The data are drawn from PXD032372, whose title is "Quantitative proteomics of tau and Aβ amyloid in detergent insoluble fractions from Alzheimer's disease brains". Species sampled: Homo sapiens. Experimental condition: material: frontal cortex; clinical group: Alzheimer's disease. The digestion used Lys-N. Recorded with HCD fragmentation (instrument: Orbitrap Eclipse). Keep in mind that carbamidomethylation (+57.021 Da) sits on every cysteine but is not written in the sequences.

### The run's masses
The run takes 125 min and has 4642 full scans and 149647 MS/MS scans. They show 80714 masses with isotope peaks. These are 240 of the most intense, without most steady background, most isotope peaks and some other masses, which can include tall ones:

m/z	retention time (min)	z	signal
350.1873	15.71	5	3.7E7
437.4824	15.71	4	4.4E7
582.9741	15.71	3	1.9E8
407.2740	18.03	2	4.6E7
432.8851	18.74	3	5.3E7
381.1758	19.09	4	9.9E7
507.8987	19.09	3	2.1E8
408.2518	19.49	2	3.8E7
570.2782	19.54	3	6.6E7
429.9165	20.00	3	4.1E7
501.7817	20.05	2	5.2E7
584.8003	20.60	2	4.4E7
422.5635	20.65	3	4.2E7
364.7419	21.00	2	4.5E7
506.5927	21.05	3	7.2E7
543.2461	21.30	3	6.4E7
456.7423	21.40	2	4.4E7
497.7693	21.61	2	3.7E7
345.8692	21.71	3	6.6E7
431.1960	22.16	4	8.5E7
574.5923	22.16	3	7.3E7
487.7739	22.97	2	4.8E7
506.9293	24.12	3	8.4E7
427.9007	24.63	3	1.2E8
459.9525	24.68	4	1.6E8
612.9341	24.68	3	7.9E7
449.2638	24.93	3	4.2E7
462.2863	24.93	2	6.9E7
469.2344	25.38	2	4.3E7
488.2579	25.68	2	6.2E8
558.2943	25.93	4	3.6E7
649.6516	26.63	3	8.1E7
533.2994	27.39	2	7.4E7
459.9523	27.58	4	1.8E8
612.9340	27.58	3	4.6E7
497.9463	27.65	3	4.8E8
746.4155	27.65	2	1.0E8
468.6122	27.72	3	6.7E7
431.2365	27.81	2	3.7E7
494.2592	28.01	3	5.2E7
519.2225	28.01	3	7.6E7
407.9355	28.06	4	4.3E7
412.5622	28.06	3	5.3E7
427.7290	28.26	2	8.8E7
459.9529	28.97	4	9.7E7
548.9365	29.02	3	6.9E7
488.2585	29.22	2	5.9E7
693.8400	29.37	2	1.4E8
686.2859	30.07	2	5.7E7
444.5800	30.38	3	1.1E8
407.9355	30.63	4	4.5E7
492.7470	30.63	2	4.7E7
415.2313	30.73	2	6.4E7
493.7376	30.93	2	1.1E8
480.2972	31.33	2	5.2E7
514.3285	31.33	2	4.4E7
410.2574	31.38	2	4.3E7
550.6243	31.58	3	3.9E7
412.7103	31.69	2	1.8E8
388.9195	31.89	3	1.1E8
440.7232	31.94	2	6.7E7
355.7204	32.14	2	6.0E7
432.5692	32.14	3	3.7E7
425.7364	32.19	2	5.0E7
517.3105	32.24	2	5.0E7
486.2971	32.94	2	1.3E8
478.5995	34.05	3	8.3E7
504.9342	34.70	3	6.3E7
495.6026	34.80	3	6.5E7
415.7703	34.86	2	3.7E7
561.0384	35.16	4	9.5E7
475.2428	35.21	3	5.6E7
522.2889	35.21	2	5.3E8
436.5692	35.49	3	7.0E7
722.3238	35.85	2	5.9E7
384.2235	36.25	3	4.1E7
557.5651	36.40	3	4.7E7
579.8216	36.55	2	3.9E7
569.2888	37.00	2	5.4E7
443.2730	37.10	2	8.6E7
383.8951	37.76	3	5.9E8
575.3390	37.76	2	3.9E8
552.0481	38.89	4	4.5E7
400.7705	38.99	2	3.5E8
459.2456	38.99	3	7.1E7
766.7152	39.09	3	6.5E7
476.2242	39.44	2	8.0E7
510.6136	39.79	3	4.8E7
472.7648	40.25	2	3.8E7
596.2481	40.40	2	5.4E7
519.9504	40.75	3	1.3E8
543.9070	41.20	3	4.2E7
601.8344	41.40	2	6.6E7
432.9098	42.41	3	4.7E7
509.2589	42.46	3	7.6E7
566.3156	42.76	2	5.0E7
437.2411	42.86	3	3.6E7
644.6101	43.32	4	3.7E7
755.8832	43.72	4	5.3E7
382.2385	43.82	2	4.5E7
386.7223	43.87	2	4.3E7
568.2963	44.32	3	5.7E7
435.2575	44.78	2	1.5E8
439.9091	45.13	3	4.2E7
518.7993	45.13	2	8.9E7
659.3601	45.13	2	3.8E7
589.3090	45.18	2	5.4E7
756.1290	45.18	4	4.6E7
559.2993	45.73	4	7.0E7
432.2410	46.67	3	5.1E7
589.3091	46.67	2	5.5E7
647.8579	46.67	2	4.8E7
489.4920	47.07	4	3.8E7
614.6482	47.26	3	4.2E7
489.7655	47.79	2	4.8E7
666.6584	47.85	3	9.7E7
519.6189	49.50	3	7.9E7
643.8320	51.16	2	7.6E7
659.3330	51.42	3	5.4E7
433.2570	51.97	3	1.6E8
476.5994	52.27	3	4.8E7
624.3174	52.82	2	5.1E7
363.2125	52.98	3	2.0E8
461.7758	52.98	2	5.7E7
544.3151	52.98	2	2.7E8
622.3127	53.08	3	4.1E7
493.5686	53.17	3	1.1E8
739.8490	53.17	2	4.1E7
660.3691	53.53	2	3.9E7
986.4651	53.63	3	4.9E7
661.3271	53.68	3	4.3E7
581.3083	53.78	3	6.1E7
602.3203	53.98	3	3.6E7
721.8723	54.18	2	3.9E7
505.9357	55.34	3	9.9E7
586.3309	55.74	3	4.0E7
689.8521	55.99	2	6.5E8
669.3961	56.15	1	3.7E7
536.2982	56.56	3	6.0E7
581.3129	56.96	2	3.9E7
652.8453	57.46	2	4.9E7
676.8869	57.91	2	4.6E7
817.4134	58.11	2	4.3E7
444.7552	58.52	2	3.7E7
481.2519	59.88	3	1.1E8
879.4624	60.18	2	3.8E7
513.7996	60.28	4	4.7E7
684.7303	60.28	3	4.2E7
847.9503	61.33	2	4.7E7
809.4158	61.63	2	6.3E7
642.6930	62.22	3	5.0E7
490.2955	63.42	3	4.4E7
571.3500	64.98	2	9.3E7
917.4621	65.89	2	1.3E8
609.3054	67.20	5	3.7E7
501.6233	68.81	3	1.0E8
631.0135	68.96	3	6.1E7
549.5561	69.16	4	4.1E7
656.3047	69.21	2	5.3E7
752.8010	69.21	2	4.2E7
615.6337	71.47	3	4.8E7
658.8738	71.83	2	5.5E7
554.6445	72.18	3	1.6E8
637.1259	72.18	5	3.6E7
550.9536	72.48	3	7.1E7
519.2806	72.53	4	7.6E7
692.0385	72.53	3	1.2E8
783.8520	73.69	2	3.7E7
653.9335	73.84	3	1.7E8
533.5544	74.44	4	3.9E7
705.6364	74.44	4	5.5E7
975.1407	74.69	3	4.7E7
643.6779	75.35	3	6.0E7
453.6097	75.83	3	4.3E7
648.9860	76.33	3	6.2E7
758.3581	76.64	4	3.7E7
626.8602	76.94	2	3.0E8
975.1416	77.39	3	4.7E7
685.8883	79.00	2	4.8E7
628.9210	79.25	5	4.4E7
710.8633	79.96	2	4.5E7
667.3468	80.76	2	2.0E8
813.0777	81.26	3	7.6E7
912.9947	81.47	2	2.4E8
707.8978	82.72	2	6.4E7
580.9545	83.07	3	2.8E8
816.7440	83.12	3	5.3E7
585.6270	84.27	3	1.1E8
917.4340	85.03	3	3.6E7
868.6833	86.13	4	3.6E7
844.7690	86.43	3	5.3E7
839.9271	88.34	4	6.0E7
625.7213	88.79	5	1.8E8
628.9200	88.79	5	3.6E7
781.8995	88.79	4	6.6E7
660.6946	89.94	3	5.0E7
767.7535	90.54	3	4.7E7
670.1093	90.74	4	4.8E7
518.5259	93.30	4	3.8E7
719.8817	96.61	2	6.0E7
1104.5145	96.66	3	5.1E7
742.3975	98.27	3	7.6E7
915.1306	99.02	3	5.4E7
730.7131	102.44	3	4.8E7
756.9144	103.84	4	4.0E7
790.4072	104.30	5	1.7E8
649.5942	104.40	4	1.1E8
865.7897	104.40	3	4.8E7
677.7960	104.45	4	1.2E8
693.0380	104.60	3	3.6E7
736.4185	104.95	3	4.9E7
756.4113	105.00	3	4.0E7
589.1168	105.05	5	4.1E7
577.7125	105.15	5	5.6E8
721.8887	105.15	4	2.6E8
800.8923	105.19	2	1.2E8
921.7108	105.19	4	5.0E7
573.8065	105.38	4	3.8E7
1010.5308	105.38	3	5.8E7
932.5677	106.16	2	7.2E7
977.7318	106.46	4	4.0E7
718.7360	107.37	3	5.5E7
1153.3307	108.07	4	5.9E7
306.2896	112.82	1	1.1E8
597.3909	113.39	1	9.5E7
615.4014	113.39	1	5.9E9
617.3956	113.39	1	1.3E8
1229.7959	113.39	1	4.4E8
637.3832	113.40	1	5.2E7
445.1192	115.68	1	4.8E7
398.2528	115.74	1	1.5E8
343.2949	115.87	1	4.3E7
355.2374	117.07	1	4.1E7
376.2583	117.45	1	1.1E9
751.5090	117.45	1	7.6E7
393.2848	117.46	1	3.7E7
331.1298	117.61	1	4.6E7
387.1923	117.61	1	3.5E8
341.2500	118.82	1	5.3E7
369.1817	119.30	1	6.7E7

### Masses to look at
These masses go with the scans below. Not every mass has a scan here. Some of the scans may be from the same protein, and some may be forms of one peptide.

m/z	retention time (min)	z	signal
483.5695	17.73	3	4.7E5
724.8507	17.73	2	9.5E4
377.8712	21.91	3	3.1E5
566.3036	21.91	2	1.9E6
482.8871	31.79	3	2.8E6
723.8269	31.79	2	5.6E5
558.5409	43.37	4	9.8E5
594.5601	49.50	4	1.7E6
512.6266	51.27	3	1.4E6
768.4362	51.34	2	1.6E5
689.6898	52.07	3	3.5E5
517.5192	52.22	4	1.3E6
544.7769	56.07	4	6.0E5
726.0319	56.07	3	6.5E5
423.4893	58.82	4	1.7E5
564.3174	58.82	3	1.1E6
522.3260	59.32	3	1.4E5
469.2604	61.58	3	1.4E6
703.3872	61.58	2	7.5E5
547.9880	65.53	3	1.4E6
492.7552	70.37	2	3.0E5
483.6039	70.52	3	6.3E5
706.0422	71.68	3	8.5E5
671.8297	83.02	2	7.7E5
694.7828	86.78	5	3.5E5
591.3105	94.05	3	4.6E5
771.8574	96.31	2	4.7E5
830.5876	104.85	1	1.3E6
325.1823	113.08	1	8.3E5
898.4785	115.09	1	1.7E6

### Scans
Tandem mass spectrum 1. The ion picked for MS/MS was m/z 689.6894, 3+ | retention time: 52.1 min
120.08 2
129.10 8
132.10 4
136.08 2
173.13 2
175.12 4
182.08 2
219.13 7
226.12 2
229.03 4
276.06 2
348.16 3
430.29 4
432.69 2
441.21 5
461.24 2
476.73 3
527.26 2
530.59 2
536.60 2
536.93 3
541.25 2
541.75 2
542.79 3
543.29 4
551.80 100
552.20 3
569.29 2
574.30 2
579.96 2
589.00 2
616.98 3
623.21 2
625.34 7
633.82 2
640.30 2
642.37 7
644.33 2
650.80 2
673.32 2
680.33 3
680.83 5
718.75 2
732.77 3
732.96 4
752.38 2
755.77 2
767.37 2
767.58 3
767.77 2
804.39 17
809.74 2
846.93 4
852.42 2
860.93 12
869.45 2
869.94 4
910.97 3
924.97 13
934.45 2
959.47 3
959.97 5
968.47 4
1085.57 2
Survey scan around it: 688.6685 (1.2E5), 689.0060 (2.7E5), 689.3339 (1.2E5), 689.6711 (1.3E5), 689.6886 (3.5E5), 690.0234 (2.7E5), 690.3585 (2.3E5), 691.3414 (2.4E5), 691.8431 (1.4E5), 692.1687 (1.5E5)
Fragment matches:
- y1, 132.10
- y2, 219.13
- b6, 752.38
- b7^2+, 441.21
- b8^2+, 476.73
- b9^2+, 541.25
- b14^2+, 804.39
- b15^2+, 860.93
- b16^2+, 924.97
- b17^2+, 968.47
- b7-NH3^2+, 432.69
- b8-H2O, 934.45
- b15-NH3^2+, 852.42
- b17-H2O^2+, 959.47
- b17-NH3^2+, 959.97
- b9^2+ M+1, 541.75
Putative IDs:
* KRSHENEAEALRGEIQSL | 0.90

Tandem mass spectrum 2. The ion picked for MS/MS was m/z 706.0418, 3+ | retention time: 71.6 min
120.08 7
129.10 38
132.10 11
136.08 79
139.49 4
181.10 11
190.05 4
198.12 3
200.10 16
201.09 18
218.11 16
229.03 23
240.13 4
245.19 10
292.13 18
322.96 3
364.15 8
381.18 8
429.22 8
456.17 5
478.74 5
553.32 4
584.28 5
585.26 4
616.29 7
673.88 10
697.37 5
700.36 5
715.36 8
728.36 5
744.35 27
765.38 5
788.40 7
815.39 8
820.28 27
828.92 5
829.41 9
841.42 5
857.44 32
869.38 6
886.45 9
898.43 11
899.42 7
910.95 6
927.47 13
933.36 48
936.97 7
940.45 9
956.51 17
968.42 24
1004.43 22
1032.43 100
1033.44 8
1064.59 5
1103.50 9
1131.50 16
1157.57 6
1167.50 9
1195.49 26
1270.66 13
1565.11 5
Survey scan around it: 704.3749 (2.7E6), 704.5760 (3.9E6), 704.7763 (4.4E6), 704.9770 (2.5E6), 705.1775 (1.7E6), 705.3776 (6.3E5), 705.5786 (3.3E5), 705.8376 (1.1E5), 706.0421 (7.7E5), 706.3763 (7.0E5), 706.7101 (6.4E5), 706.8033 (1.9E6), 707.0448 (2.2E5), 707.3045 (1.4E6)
Fragment matches:
- y1, 132.10
- y2, 245.19
- b5, 616.29
- b6, 744.35
- b7, 857.44
- b7^2+, 429.22
- b8, 956.51
- b10, 1157.57
- b11, 1270.66
- b14^2+, 828.92
- b2-NH3, 240.13
- b2-H2O^2+, 120.08
- b16-H2O^2+, 927.47
- precursor-NH3^3+, 700.36
Putative IDs:
* KQETEQLVSNLKEENTLL | 0.99

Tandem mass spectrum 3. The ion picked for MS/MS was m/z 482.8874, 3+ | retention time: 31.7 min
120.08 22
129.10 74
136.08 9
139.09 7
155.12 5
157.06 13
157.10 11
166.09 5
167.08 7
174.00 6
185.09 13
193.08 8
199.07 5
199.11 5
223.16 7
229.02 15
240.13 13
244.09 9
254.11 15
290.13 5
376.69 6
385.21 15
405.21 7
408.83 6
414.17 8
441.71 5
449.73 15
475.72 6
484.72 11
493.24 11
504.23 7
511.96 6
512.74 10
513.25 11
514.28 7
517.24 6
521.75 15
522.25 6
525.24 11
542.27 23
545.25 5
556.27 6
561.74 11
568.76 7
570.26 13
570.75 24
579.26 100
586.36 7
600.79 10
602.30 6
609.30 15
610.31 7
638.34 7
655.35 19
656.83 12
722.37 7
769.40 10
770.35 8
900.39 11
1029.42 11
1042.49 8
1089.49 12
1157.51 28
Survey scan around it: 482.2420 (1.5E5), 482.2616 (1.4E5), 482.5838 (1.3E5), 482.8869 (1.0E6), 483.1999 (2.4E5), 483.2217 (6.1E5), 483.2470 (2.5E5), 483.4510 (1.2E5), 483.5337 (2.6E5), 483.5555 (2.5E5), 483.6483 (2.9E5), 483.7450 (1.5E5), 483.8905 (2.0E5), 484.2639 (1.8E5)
Fragment matches:
- y2, 193.08
- y3, 290.13
- b3, 405.21
- b4, 542.27
- b5, 655.35
- b6, 769.40
- b6^2+, 385.21
- b7^2+, 449.73
- b8^2+, 493.24
- b9, 1042.49
- b9^2+, 521.75
- b10, 1157.51
- b10^2+, 579.26
- b2-H2O, 240.13
- b4-NH3, 525.24
- b5-NH3, 638.34
- b6-NH3^2+, 376.69
- b8-NH3^2+, 484.72
- b9-H2O^2+, 512.74
- b10-H2O^2+, 570.26
- b10-NH3^2+, 570.75
- a4, 514.28
- int(PS-CO), 157.10
- int(PS-H2O), 167.08
- int(PS), 185.09
- int(NE), 244.09
- int(EFH), 414.17
- imm F, 120.08
- b9-H2O^2+ M+1, 513.25
Putative IDs:
* KEFHLNESGDPSS | 0.99

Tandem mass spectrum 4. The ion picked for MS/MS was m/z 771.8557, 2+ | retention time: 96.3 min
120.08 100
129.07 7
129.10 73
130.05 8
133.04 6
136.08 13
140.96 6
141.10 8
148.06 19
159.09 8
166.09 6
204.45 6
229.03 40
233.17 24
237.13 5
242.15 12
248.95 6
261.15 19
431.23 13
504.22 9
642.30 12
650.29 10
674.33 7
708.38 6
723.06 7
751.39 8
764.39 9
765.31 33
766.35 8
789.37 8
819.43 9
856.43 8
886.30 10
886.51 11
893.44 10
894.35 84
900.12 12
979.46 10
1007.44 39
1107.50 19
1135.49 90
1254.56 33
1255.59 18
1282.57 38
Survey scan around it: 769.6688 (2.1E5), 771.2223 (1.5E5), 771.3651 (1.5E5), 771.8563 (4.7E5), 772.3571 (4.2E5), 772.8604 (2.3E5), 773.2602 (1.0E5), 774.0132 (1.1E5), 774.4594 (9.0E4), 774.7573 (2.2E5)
Fragment matches:
- y1, 148.06
- y2, 261.15
- y7, 893.44
- b1, 130.05
- b5, 650.29
- b6, 765.31
- b7, 894.35
- b8, 1007.44
- b8^2+, 504.22
- b9, 1135.49
- b10, 1282.57
- a9, 1107.50
- int(LQ), 242.15
- imm F, 120.08
- imm Y, 136.08
Putative IDs:
* (+42.01)-SRSYNDELQFLE | 0.99

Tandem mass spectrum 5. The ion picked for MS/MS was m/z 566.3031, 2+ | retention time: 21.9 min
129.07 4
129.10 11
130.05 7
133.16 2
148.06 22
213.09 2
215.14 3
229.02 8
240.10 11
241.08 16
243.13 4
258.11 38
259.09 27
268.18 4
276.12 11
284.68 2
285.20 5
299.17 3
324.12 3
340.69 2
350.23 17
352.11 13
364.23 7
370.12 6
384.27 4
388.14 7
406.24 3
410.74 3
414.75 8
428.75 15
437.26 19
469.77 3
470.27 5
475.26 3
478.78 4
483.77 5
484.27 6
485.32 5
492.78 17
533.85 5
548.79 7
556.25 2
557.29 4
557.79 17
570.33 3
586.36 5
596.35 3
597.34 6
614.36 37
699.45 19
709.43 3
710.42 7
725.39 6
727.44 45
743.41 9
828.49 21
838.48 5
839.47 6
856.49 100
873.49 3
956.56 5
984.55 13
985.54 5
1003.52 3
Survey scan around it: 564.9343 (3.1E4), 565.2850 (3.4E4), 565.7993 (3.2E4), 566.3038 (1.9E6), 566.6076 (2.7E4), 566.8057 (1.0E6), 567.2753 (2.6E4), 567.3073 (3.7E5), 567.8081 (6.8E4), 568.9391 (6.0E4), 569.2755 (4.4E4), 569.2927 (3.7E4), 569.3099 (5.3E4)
Fragment matches:
- y1, 148.06
- y2, 276.12
- b2, 285.20
- b3, 384.27
- b4, 485.32
- b5, 614.36
- b6, 727.44
- b6^2+, 364.23
- b7, 856.49
- b7^2+, 428.75
- b8, 984.55
- b8^2+, 492.78
- y1-H2O, 130.05
- y2-H2O, 258.11
- y2-NH3, 259.09
- y3-NH3, 388.14
- b2-NH3, 268.18
- b5-H2O, 596.35
- b5-NH3, 597.34
- b5-NH3^2+, 299.17
- b6-H2O, 709.43
- b6-NH3, 710.42
- b7-H2O, 838.48
- b7-NH3, 839.47
- b8-H2O^2+, 483.77
- b8-NH3^2+, 484.27
- a5, 586.36
- a6, 699.45
- a7, 828.49
- a8, 956.56
- precursor-H2O^2+, 557.29
- precursor-NH3^2+, 557.79
- int(EL-CO), 215.14
- int(EL), 243.13
Putative IDs:
* KRVTELEQE | 0.99

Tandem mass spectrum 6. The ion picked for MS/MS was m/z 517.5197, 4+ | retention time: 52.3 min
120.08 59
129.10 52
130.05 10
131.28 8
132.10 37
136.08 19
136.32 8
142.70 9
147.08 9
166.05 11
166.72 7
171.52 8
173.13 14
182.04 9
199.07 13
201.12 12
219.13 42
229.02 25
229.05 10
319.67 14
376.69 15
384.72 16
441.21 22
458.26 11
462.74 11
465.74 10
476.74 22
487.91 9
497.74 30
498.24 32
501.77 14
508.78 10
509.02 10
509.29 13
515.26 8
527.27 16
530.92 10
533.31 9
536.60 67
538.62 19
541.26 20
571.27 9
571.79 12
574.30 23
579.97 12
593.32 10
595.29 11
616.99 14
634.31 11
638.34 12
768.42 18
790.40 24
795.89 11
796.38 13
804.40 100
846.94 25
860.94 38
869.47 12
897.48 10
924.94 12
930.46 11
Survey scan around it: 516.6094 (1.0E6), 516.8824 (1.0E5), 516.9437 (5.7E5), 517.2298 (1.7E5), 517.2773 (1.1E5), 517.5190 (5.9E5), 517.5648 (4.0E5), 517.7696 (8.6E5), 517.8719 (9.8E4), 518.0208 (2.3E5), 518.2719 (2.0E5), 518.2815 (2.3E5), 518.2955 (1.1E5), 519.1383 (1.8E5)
Same neutral mass as scan 1, at another charge and at about the same time. Shared peaks include scan 1's b7^2+, b8^2+, b9^2+, b14^2+, b15^2+, y1 and y2.
Fragment matches:
- y1, 132.10
- y2, 219.13
- b4, 509.29
- b5, 638.34
- b5^2+, 319.67
- b6^2+, 376.69
- b7^2+, 441.21
- b8^2+, 476.74
- b9^2+, 541.26
- b14^2+, 804.40
- b14^3+, 536.60
- b15^2+, 860.94
- b15^3+, 574.30
- b16^3+, 616.99
- y2-H2O, 201.12
- b14-NH3^2+, 795.89
- b14-NH3^2+ M+1, 796.38
Putative IDs:
* KRSHENEAEALRGEIQSL | 0.99

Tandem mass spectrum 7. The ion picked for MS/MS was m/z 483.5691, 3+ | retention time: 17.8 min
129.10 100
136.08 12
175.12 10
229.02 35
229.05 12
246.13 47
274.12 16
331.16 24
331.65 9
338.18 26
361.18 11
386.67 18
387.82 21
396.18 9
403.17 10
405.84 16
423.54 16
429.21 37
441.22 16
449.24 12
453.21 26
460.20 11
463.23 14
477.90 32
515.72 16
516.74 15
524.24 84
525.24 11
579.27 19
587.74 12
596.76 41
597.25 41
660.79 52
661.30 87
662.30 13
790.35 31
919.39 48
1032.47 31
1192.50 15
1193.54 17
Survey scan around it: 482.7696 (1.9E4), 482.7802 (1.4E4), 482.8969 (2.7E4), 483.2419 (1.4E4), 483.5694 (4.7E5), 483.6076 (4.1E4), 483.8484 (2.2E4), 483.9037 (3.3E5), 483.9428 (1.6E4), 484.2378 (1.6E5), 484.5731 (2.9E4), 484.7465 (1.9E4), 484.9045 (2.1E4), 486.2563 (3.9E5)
Fragment matches:
- y2, 338.18
- y3, 453.21
- y4, 524.24
- y5, 661.30
- y5^2+, 331.16
- y6, 790.35
- y7, 919.39
- y7^2+, 460.20
- y8, 1032.47
- y8^2+, 516.74
- y9, 1192.50
- y9^2+, 596.76
- y10^2+, 660.79
- b2^2+, 129.10
- b7^2+, 463.23
- y6-H2O^2+, 386.67
- y9-H2O^2+, 587.74
- precursor-NH3^3+, 477.90
- int(CI-CO), 246.13
- int(CI), 274.12
- imm Y, 136.08
Putative IDs:
* KKCIEEHADRY | 0.99

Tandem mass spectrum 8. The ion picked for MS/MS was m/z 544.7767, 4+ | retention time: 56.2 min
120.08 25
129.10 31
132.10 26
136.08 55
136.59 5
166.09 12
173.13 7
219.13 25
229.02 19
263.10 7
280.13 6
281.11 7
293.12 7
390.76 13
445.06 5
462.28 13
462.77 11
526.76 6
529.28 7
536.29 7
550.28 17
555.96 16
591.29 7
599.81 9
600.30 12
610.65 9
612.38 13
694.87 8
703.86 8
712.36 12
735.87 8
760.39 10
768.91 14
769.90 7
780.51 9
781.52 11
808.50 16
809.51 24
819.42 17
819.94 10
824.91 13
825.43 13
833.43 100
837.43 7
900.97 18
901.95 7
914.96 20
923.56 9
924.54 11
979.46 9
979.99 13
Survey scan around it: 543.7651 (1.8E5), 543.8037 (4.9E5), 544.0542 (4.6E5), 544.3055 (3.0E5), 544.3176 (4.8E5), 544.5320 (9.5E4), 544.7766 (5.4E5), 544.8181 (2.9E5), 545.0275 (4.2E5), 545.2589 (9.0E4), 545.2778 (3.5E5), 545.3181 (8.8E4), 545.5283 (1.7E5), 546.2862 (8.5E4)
Fragment matches:
- y1, 132.10
- y2, 219.13
- b12^2+, 712.36
- b13^2+, 768.91
- b14^2+, 833.43
- b14^3+, 555.96
- b15^2+, 914.96
- b12-NH3^2+, 703.86
- b13-NH3^2+, 760.39
- b14-NH3^2+, 824.91
- imm Y, 136.08
Putative IDs:
* KEEERPQIRGAELEYESL | 0.90

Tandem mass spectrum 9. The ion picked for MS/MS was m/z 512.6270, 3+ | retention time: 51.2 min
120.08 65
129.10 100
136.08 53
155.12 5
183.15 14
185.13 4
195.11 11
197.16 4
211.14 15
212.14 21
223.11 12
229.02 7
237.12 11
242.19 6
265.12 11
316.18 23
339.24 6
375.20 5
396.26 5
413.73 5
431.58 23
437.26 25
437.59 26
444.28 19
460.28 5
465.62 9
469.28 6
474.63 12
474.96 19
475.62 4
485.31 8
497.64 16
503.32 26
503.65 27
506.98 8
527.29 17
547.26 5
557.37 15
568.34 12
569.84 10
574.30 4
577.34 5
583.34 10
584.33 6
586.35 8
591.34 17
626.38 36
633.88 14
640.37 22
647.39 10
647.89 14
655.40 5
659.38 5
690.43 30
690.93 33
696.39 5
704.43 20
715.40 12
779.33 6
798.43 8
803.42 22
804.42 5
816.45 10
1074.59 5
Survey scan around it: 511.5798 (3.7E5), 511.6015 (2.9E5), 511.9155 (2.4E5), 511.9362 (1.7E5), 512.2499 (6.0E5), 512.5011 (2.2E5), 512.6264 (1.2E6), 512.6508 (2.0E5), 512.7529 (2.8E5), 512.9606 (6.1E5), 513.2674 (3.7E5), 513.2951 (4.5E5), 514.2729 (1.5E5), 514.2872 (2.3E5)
Fragment matches:
- y3, 316.18
- y4, 444.28
- y5, 557.37
- b2, 242.19
- b5, 485.31
- b6, 586.35
- b7, 715.40
- b8, 816.45
- b12^2+, 659.38
- b4-H2O, 396.26
- b6-H2O, 568.34
- b8-H2O, 798.43
- b10-H2O, 1074.59
- imm Y, 136.08
Putative IDs:
* KLATATETYIKPIS | 0.99

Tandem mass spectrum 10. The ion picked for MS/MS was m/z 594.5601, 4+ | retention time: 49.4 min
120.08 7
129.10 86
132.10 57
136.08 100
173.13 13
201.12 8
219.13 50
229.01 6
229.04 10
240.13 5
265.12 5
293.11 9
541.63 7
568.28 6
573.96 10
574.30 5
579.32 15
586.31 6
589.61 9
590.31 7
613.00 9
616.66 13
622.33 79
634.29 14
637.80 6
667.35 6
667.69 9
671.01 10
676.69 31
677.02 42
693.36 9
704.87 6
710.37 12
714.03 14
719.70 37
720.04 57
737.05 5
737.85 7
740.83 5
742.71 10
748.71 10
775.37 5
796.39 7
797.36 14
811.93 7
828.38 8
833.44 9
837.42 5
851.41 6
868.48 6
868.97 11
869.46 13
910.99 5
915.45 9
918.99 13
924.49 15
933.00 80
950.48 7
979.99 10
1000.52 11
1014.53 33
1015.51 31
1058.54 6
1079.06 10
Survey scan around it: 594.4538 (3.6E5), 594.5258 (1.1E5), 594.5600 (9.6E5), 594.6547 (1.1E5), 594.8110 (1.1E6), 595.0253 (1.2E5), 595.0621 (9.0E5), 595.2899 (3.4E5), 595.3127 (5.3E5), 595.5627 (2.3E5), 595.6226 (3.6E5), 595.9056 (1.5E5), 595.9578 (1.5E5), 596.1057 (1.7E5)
Compared with scan 8, the neutral mass is about 199.13 Da heavier. Shared peaks include scan 8's y1 and y2. Moved by the same mass, divided by the ion's charge: that scan's b12^2+ to 811.93 (b14^2+ here), b13^2+ to 868.48 (b15^2+ here), b14^2+ to 933.00 (b16^2+ here), b14^3+ to 622.33 (b16^3+ here), b15^2+ to 1014.53 (b17^2+ here).
Fragment matches:
- y1, 132.10
- y2, 219.13
- b14^2+, 811.93
- b14^3+, 541.63
- b15^2+, 868.48
- b15^3+, 579.32
- b16^2+, 933.00
- b16^3+, 622.33
- b17^2+, 1014.53
- b17^3+, 676.69
- b18^2+, 1079.06
- b18^3+, 719.70
- b19^3+, 748.71
- y2-H2O, 201.12
- b16-NH3^2+, 924.49
- precursor-NH3^4+, 590.31
- int(EY-CO), 265.12
- int(EY), 293.11
- imm Y, 136.08
- b17^3+ M+1, 677.02
- b18^3+ M+1, 720.04
Putative IDs:
* KAKEEERPQIRGAELEYESL | 0.90

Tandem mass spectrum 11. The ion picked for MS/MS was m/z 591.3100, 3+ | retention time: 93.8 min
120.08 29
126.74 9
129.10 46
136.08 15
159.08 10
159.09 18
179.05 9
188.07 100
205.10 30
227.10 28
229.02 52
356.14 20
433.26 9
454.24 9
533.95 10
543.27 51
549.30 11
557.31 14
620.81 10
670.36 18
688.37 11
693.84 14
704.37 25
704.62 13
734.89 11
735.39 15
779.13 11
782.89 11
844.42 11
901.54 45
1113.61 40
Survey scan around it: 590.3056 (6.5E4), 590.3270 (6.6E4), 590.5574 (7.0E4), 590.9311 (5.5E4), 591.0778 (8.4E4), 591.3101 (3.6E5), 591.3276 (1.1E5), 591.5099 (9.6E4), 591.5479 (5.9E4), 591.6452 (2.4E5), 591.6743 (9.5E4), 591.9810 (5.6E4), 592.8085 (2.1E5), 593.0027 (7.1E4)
Fragment matches:
- y1, 205.10
- b7, 901.54
- b9, 1113.61
- b9^2+, 557.31
- b11^2+, 670.36
- b12^2+, 734.89
- int(PEE), 356.14
- imm F, 120.08
- imm W, 159.09
- b12^2+ M+1, 735.39
Putative IDs:
* KFARVWIPDPEEVW | 0.90

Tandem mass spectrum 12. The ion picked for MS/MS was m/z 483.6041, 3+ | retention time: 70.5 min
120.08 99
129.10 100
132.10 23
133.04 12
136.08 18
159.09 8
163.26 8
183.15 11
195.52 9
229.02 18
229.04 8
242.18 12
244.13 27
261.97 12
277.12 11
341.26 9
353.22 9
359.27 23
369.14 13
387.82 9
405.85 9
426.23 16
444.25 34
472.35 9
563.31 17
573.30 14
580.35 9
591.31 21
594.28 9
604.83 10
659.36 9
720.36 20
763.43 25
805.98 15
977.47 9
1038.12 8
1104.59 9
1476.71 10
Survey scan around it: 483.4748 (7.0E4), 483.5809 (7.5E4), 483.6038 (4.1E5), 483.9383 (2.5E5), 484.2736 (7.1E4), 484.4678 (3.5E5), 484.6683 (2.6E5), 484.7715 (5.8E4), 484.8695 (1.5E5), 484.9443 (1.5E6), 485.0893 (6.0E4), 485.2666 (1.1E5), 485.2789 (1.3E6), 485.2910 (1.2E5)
Fragment matches:
- y1, 132.10
- y3, 359.27
- y4, 472.35
- b2, 244.13
- b4, 444.25
- b5, 591.31
- b6, 720.36
- b8, 977.47
- b11^2+, 659.36
- y3-H2O, 341.26
- b4-H2O, 426.23
- b5-H2O, 573.30
- int(FE), 277.12
- imm F, 120.08
Putative IDs:
* KDTVFEEQIKVL | 0.99

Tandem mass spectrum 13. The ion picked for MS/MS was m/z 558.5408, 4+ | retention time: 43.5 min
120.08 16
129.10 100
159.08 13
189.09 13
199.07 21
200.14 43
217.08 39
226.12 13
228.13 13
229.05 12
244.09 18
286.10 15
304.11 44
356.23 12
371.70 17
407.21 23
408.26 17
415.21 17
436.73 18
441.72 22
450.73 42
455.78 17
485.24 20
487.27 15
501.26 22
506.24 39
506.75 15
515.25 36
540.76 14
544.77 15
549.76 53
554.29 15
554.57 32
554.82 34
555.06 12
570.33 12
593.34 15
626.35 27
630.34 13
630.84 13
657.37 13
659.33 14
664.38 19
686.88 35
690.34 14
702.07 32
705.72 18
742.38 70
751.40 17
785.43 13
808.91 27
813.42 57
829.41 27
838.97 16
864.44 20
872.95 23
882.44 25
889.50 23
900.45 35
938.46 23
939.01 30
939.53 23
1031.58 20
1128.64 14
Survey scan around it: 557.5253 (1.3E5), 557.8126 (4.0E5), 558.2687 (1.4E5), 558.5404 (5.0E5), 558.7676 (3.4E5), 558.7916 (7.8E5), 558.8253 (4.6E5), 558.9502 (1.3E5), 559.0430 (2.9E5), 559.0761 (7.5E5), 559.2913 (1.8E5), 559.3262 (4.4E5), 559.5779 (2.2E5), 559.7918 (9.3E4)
Fragment matches:
- y10^2+, 630.34
- y11^2+, 686.88
- y12^2+, 751.40
- y13^2+, 808.91
- y14^2+, 872.95
- y15^2+, 938.46
- b3, 356.23
- b4, 487.27
- b10^3+, 415.21
- y14-NH3^2+, 864.44
- b2-H2O^2+, 120.08
- precursor-NH3^4+, 554.29
- y10^2+ M+1, 630.84
Putative IDs:
* KQVMQDELDRKEEQVLRS | 0.90

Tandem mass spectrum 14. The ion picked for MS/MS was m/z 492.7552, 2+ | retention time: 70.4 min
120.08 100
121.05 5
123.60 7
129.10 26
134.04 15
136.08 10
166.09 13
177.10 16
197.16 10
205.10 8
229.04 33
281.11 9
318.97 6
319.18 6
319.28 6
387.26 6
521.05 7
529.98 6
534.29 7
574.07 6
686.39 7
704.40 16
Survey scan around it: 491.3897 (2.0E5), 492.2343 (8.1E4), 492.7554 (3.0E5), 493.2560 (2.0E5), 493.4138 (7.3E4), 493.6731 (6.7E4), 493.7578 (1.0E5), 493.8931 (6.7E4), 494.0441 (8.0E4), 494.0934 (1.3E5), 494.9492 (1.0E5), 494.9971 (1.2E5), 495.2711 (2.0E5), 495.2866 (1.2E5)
Fragment matches:
- y1, 134.04
- y2, 281.11
- b4, 534.29
- b6, 704.40
- b6-H2O, 686.39
- int(GF-CO), 177.10
- int(GF), 205.10
- imm F, 120.08
- imm Y, 136.08
Putative IDs:
* KYIEIGFD | 0.80
* something else | 0.20

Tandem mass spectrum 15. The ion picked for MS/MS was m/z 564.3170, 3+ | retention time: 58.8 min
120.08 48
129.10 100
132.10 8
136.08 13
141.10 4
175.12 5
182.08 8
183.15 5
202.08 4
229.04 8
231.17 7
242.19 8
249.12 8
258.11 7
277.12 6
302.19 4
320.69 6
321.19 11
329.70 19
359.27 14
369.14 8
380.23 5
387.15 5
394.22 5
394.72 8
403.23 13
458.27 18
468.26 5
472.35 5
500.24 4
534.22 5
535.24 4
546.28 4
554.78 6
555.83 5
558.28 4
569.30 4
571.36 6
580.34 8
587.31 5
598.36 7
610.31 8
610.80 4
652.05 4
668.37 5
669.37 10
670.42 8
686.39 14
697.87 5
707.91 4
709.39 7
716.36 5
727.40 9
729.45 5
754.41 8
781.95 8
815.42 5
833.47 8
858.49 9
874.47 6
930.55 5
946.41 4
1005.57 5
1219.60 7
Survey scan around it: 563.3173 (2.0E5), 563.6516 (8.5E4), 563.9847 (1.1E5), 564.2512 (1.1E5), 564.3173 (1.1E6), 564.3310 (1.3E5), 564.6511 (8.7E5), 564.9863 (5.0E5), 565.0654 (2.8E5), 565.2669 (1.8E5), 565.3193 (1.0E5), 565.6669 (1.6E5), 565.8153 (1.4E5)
Relative to scan 12, the neutral mass is about 242.14 Da heavier. The peaks in common include that scan's y1, y3 and y4. Shifted by that mass: that scan's b4 to 686.39 (b6 here), b5 to 833.47 (b7 here), b8 to 1219.60 (b10 here).
Fragment matches:
- y1, 132.10
- y2, 231.17
- y3, 359.27
- y4, 472.35
- y6, 729.45
- y7, 858.49
- y8, 1005.57
- b5, 587.31
- b6, 686.39
- b7, 833.47
- b9^2+, 546.28
- b10, 1219.60
- b10^2+, 610.31
- b4-H2O, 468.26
- b5-H2O, 569.30
- b6-H2O, 668.37
- b6-NH3, 669.37
- b7-H2O, 815.42
- int(EEQ-H2O), 369.14
- int(EEQ), 387.15
- int(EEQI), 500.24
- int(FEEQ), 534.22
- imm F, 120.08
Putative IDs:
* KNKDTVFEEQIKVL | 0.99

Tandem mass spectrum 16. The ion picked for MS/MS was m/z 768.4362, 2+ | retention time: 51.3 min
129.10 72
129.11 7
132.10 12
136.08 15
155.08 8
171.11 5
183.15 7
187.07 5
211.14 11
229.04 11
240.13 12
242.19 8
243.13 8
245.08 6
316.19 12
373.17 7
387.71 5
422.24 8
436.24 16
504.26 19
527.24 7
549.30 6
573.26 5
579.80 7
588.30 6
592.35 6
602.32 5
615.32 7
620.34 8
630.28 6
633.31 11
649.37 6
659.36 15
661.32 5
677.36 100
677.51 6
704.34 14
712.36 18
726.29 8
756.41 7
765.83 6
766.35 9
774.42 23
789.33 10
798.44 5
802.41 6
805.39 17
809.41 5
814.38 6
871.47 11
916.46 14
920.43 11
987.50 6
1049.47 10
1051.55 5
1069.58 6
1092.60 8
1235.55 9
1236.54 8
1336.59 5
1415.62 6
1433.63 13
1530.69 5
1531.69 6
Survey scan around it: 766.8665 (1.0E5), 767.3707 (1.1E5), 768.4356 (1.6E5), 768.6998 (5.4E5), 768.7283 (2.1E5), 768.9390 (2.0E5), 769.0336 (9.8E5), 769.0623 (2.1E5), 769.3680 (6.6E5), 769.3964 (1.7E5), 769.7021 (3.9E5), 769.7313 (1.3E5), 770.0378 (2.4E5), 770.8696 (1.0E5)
Fragment matches:
- y3, 316.19
- y9, 1051.55
- b2, 242.19
- b10, 1092.60
- b8-H2O, 798.44
- b11-NH3^2+, 602.32
- imm Y, 136.08
Putative IDs:
* KLATATETYIKPIS | 0.90

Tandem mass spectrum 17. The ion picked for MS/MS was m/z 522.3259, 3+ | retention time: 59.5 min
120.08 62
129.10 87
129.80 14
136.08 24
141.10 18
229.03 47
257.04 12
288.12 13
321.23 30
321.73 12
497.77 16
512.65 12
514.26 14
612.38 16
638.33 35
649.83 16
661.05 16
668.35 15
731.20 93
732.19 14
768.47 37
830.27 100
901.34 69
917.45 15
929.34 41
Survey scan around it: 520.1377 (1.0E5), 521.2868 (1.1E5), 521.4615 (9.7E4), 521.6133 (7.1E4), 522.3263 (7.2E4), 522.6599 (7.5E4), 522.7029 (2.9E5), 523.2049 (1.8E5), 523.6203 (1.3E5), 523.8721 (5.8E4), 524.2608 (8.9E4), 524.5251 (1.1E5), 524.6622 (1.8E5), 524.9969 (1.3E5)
Fragment matches:
- y5, 612.38
- y7, 768.47
Putative IDs:
* KRGTLIQGVLRINP | 0.60
* something else | 0.40

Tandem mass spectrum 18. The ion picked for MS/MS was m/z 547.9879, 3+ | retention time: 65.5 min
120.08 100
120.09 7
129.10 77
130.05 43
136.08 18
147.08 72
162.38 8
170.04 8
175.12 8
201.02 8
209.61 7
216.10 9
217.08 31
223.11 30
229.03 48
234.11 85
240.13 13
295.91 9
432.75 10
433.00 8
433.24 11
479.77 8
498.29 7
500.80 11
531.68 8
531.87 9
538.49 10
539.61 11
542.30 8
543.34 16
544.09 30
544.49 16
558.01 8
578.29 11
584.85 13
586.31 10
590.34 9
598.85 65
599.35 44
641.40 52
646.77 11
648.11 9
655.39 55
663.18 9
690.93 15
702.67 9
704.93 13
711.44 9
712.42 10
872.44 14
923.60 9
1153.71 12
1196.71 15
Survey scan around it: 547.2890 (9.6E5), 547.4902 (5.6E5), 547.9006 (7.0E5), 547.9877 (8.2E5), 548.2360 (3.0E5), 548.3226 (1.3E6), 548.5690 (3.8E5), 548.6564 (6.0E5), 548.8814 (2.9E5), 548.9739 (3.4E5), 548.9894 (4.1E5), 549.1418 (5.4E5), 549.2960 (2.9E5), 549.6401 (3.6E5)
Fragment matches:
- y1, 147.08
- y2, 234.11
- b5, 599.35
- b6, 712.42
- b10, 1196.71
- b10^2+, 598.85
- b11^2+, 655.39
- b12^2+, 704.93
- y1-NH3, 130.05
- y2-H2O, 216.10
- y2-NH3, 217.08
- b2-H2O, 240.13
- b10-NH3^2+, 590.34
Putative IDs:
* KEEVLILRSQLVSQ | 0.90

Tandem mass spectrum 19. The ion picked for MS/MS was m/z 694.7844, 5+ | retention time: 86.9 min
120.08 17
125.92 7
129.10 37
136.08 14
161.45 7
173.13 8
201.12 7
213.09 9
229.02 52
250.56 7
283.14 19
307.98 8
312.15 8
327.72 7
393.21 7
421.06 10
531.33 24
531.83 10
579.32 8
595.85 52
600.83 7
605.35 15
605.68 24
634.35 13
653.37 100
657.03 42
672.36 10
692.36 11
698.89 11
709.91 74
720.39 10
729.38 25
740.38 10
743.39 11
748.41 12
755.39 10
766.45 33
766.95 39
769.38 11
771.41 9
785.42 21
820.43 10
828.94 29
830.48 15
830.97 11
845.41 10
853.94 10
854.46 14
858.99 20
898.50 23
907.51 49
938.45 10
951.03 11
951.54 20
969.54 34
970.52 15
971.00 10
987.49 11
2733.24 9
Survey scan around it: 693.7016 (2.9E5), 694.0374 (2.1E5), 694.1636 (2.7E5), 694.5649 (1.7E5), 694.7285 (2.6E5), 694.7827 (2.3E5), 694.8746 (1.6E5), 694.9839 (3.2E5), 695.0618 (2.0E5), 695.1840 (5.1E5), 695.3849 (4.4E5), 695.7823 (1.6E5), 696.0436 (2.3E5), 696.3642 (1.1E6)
Fragment matches:
- y9^2+, 531.33
- y10^2+, 595.85
- y11^2+, 653.37
- y12^2+, 709.91
- y13^2+, 766.45
- y14^2+, 830.48
- y15^2+, 858.99
- y16^2+, 907.51
- y16^3+, 605.35
- y17^2+, 951.03
- y17^3+, 634.35
- b2^2+, 129.10
- b14^2+, 785.42
- b15^2+, 828.94
- y16-H2O^2+, 898.50
- b15-NH3^2+, 820.43
- int(IS), 201.12
- int(PGQ), 283.14
- y16^3+ M+1, 605.68
- y13^2+ M+1, 766.95
- y17^2+ M+1, 951.54
Putative IDs:
* KKIGELEVGQMENISPGQIIDEPIRPVNIPR | 0.90

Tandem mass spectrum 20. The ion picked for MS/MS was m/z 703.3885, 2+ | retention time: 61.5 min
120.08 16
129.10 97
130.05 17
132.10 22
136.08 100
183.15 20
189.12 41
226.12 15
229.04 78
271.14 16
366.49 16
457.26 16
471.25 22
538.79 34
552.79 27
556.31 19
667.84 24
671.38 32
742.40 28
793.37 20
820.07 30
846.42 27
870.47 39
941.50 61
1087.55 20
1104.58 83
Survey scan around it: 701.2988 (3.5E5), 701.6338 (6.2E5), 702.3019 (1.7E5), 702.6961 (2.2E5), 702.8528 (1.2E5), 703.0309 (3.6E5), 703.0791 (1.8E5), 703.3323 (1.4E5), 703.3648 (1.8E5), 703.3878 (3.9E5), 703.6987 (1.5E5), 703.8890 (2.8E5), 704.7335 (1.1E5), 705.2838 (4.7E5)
Fragment matches:
- y1, 132.10
- y2, 189.12
- b6, 671.38
- b7, 742.40
- b8, 870.47
- b9, 941.50
- b9^2+, 471.25
- b10, 1104.58
- b10^2+, 552.79
- b2-H2O, 226.12
- b10-NH3, 1087.55
- int(AQA), 271.14
- imm Y, 136.08
Putative IDs:
* KDKGEIAQAYIGL | 0.99

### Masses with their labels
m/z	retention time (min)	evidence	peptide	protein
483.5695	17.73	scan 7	KKCIEEHADRY	MYO5A
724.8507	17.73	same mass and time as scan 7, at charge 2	KKCIEEHADRY	MYO5A
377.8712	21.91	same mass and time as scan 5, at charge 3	KRVTELEQE	MYO5A
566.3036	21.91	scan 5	KRVTELEQE	MYO5A
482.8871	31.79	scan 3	KEFHLNESGDPSS	SET (or a close relative)
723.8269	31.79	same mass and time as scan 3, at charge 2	KEFHLNESGDPSS	SET (or a close relative)
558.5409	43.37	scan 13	KQVMQDELDRKEEQVLRS	MYO5A
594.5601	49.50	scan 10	KAKEEERPQIRGAELEYESL	MYO5A
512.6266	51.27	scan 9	KLATATETYIKPIS	MYO5A
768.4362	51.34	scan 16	KLATATETYIKPIS	MYO5A
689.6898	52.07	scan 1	KRSHENEAEALRGEIQSL	MYO5A
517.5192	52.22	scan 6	KRSHENEAEALRGEIQSL	MYO5A
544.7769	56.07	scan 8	KEEERPQIRGAELEYESL	MYO5A
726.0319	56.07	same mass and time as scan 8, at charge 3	KEEERPQIRGAELEYESL	MYO5A
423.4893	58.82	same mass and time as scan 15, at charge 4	KNKDTVFEEQIKVL	MYO5A
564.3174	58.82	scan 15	KNKDTVFEEQIKVL	MYO5A
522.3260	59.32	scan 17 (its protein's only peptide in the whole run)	KRGTLIQGVLRINP (uncertain)	DIS3L2, if the peptide is right (rests on one peptide)
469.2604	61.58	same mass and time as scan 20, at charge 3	KDKGEIAQAYIGL	MYO5A
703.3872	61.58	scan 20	KDKGEIAQAYIGL	MYO5A
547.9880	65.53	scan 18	KEEVLILRSQLVSQ	MYO5A
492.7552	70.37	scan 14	KYIEIGFD (uncertain)	MYO5A, if the peptide is right
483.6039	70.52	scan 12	KDTVFEEQIKVL	MYO5A
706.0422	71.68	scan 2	KQETEQLVSNLKEENTLL	MYO5A
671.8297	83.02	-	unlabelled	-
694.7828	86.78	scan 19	KKIGELEVGQMENISPGQIIDEPIRPVNIPR	MYO5A
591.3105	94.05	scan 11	KFARVWIPDPEEVW	MYO5A
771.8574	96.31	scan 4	(+42.01)-SRSYNDELQFLE	RTCB
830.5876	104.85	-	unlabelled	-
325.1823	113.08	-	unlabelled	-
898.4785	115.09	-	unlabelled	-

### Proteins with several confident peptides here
- Scans 1, 2, 5, 6, 7, 8, 9, 10, 11, 12, 13, 15, 16, 18, 19 and 20: 14 peptides of Unconventional myosin-Va (MYO5A, Q9Y4I1). These scans cover residues 9-22, 379-392, 567-580, 1006-1034, 1160-1206, 1263-1276, 1303-1315, 1357-1374 and 1438-1468 of its 1855 residues. Scan 14 may belong here too.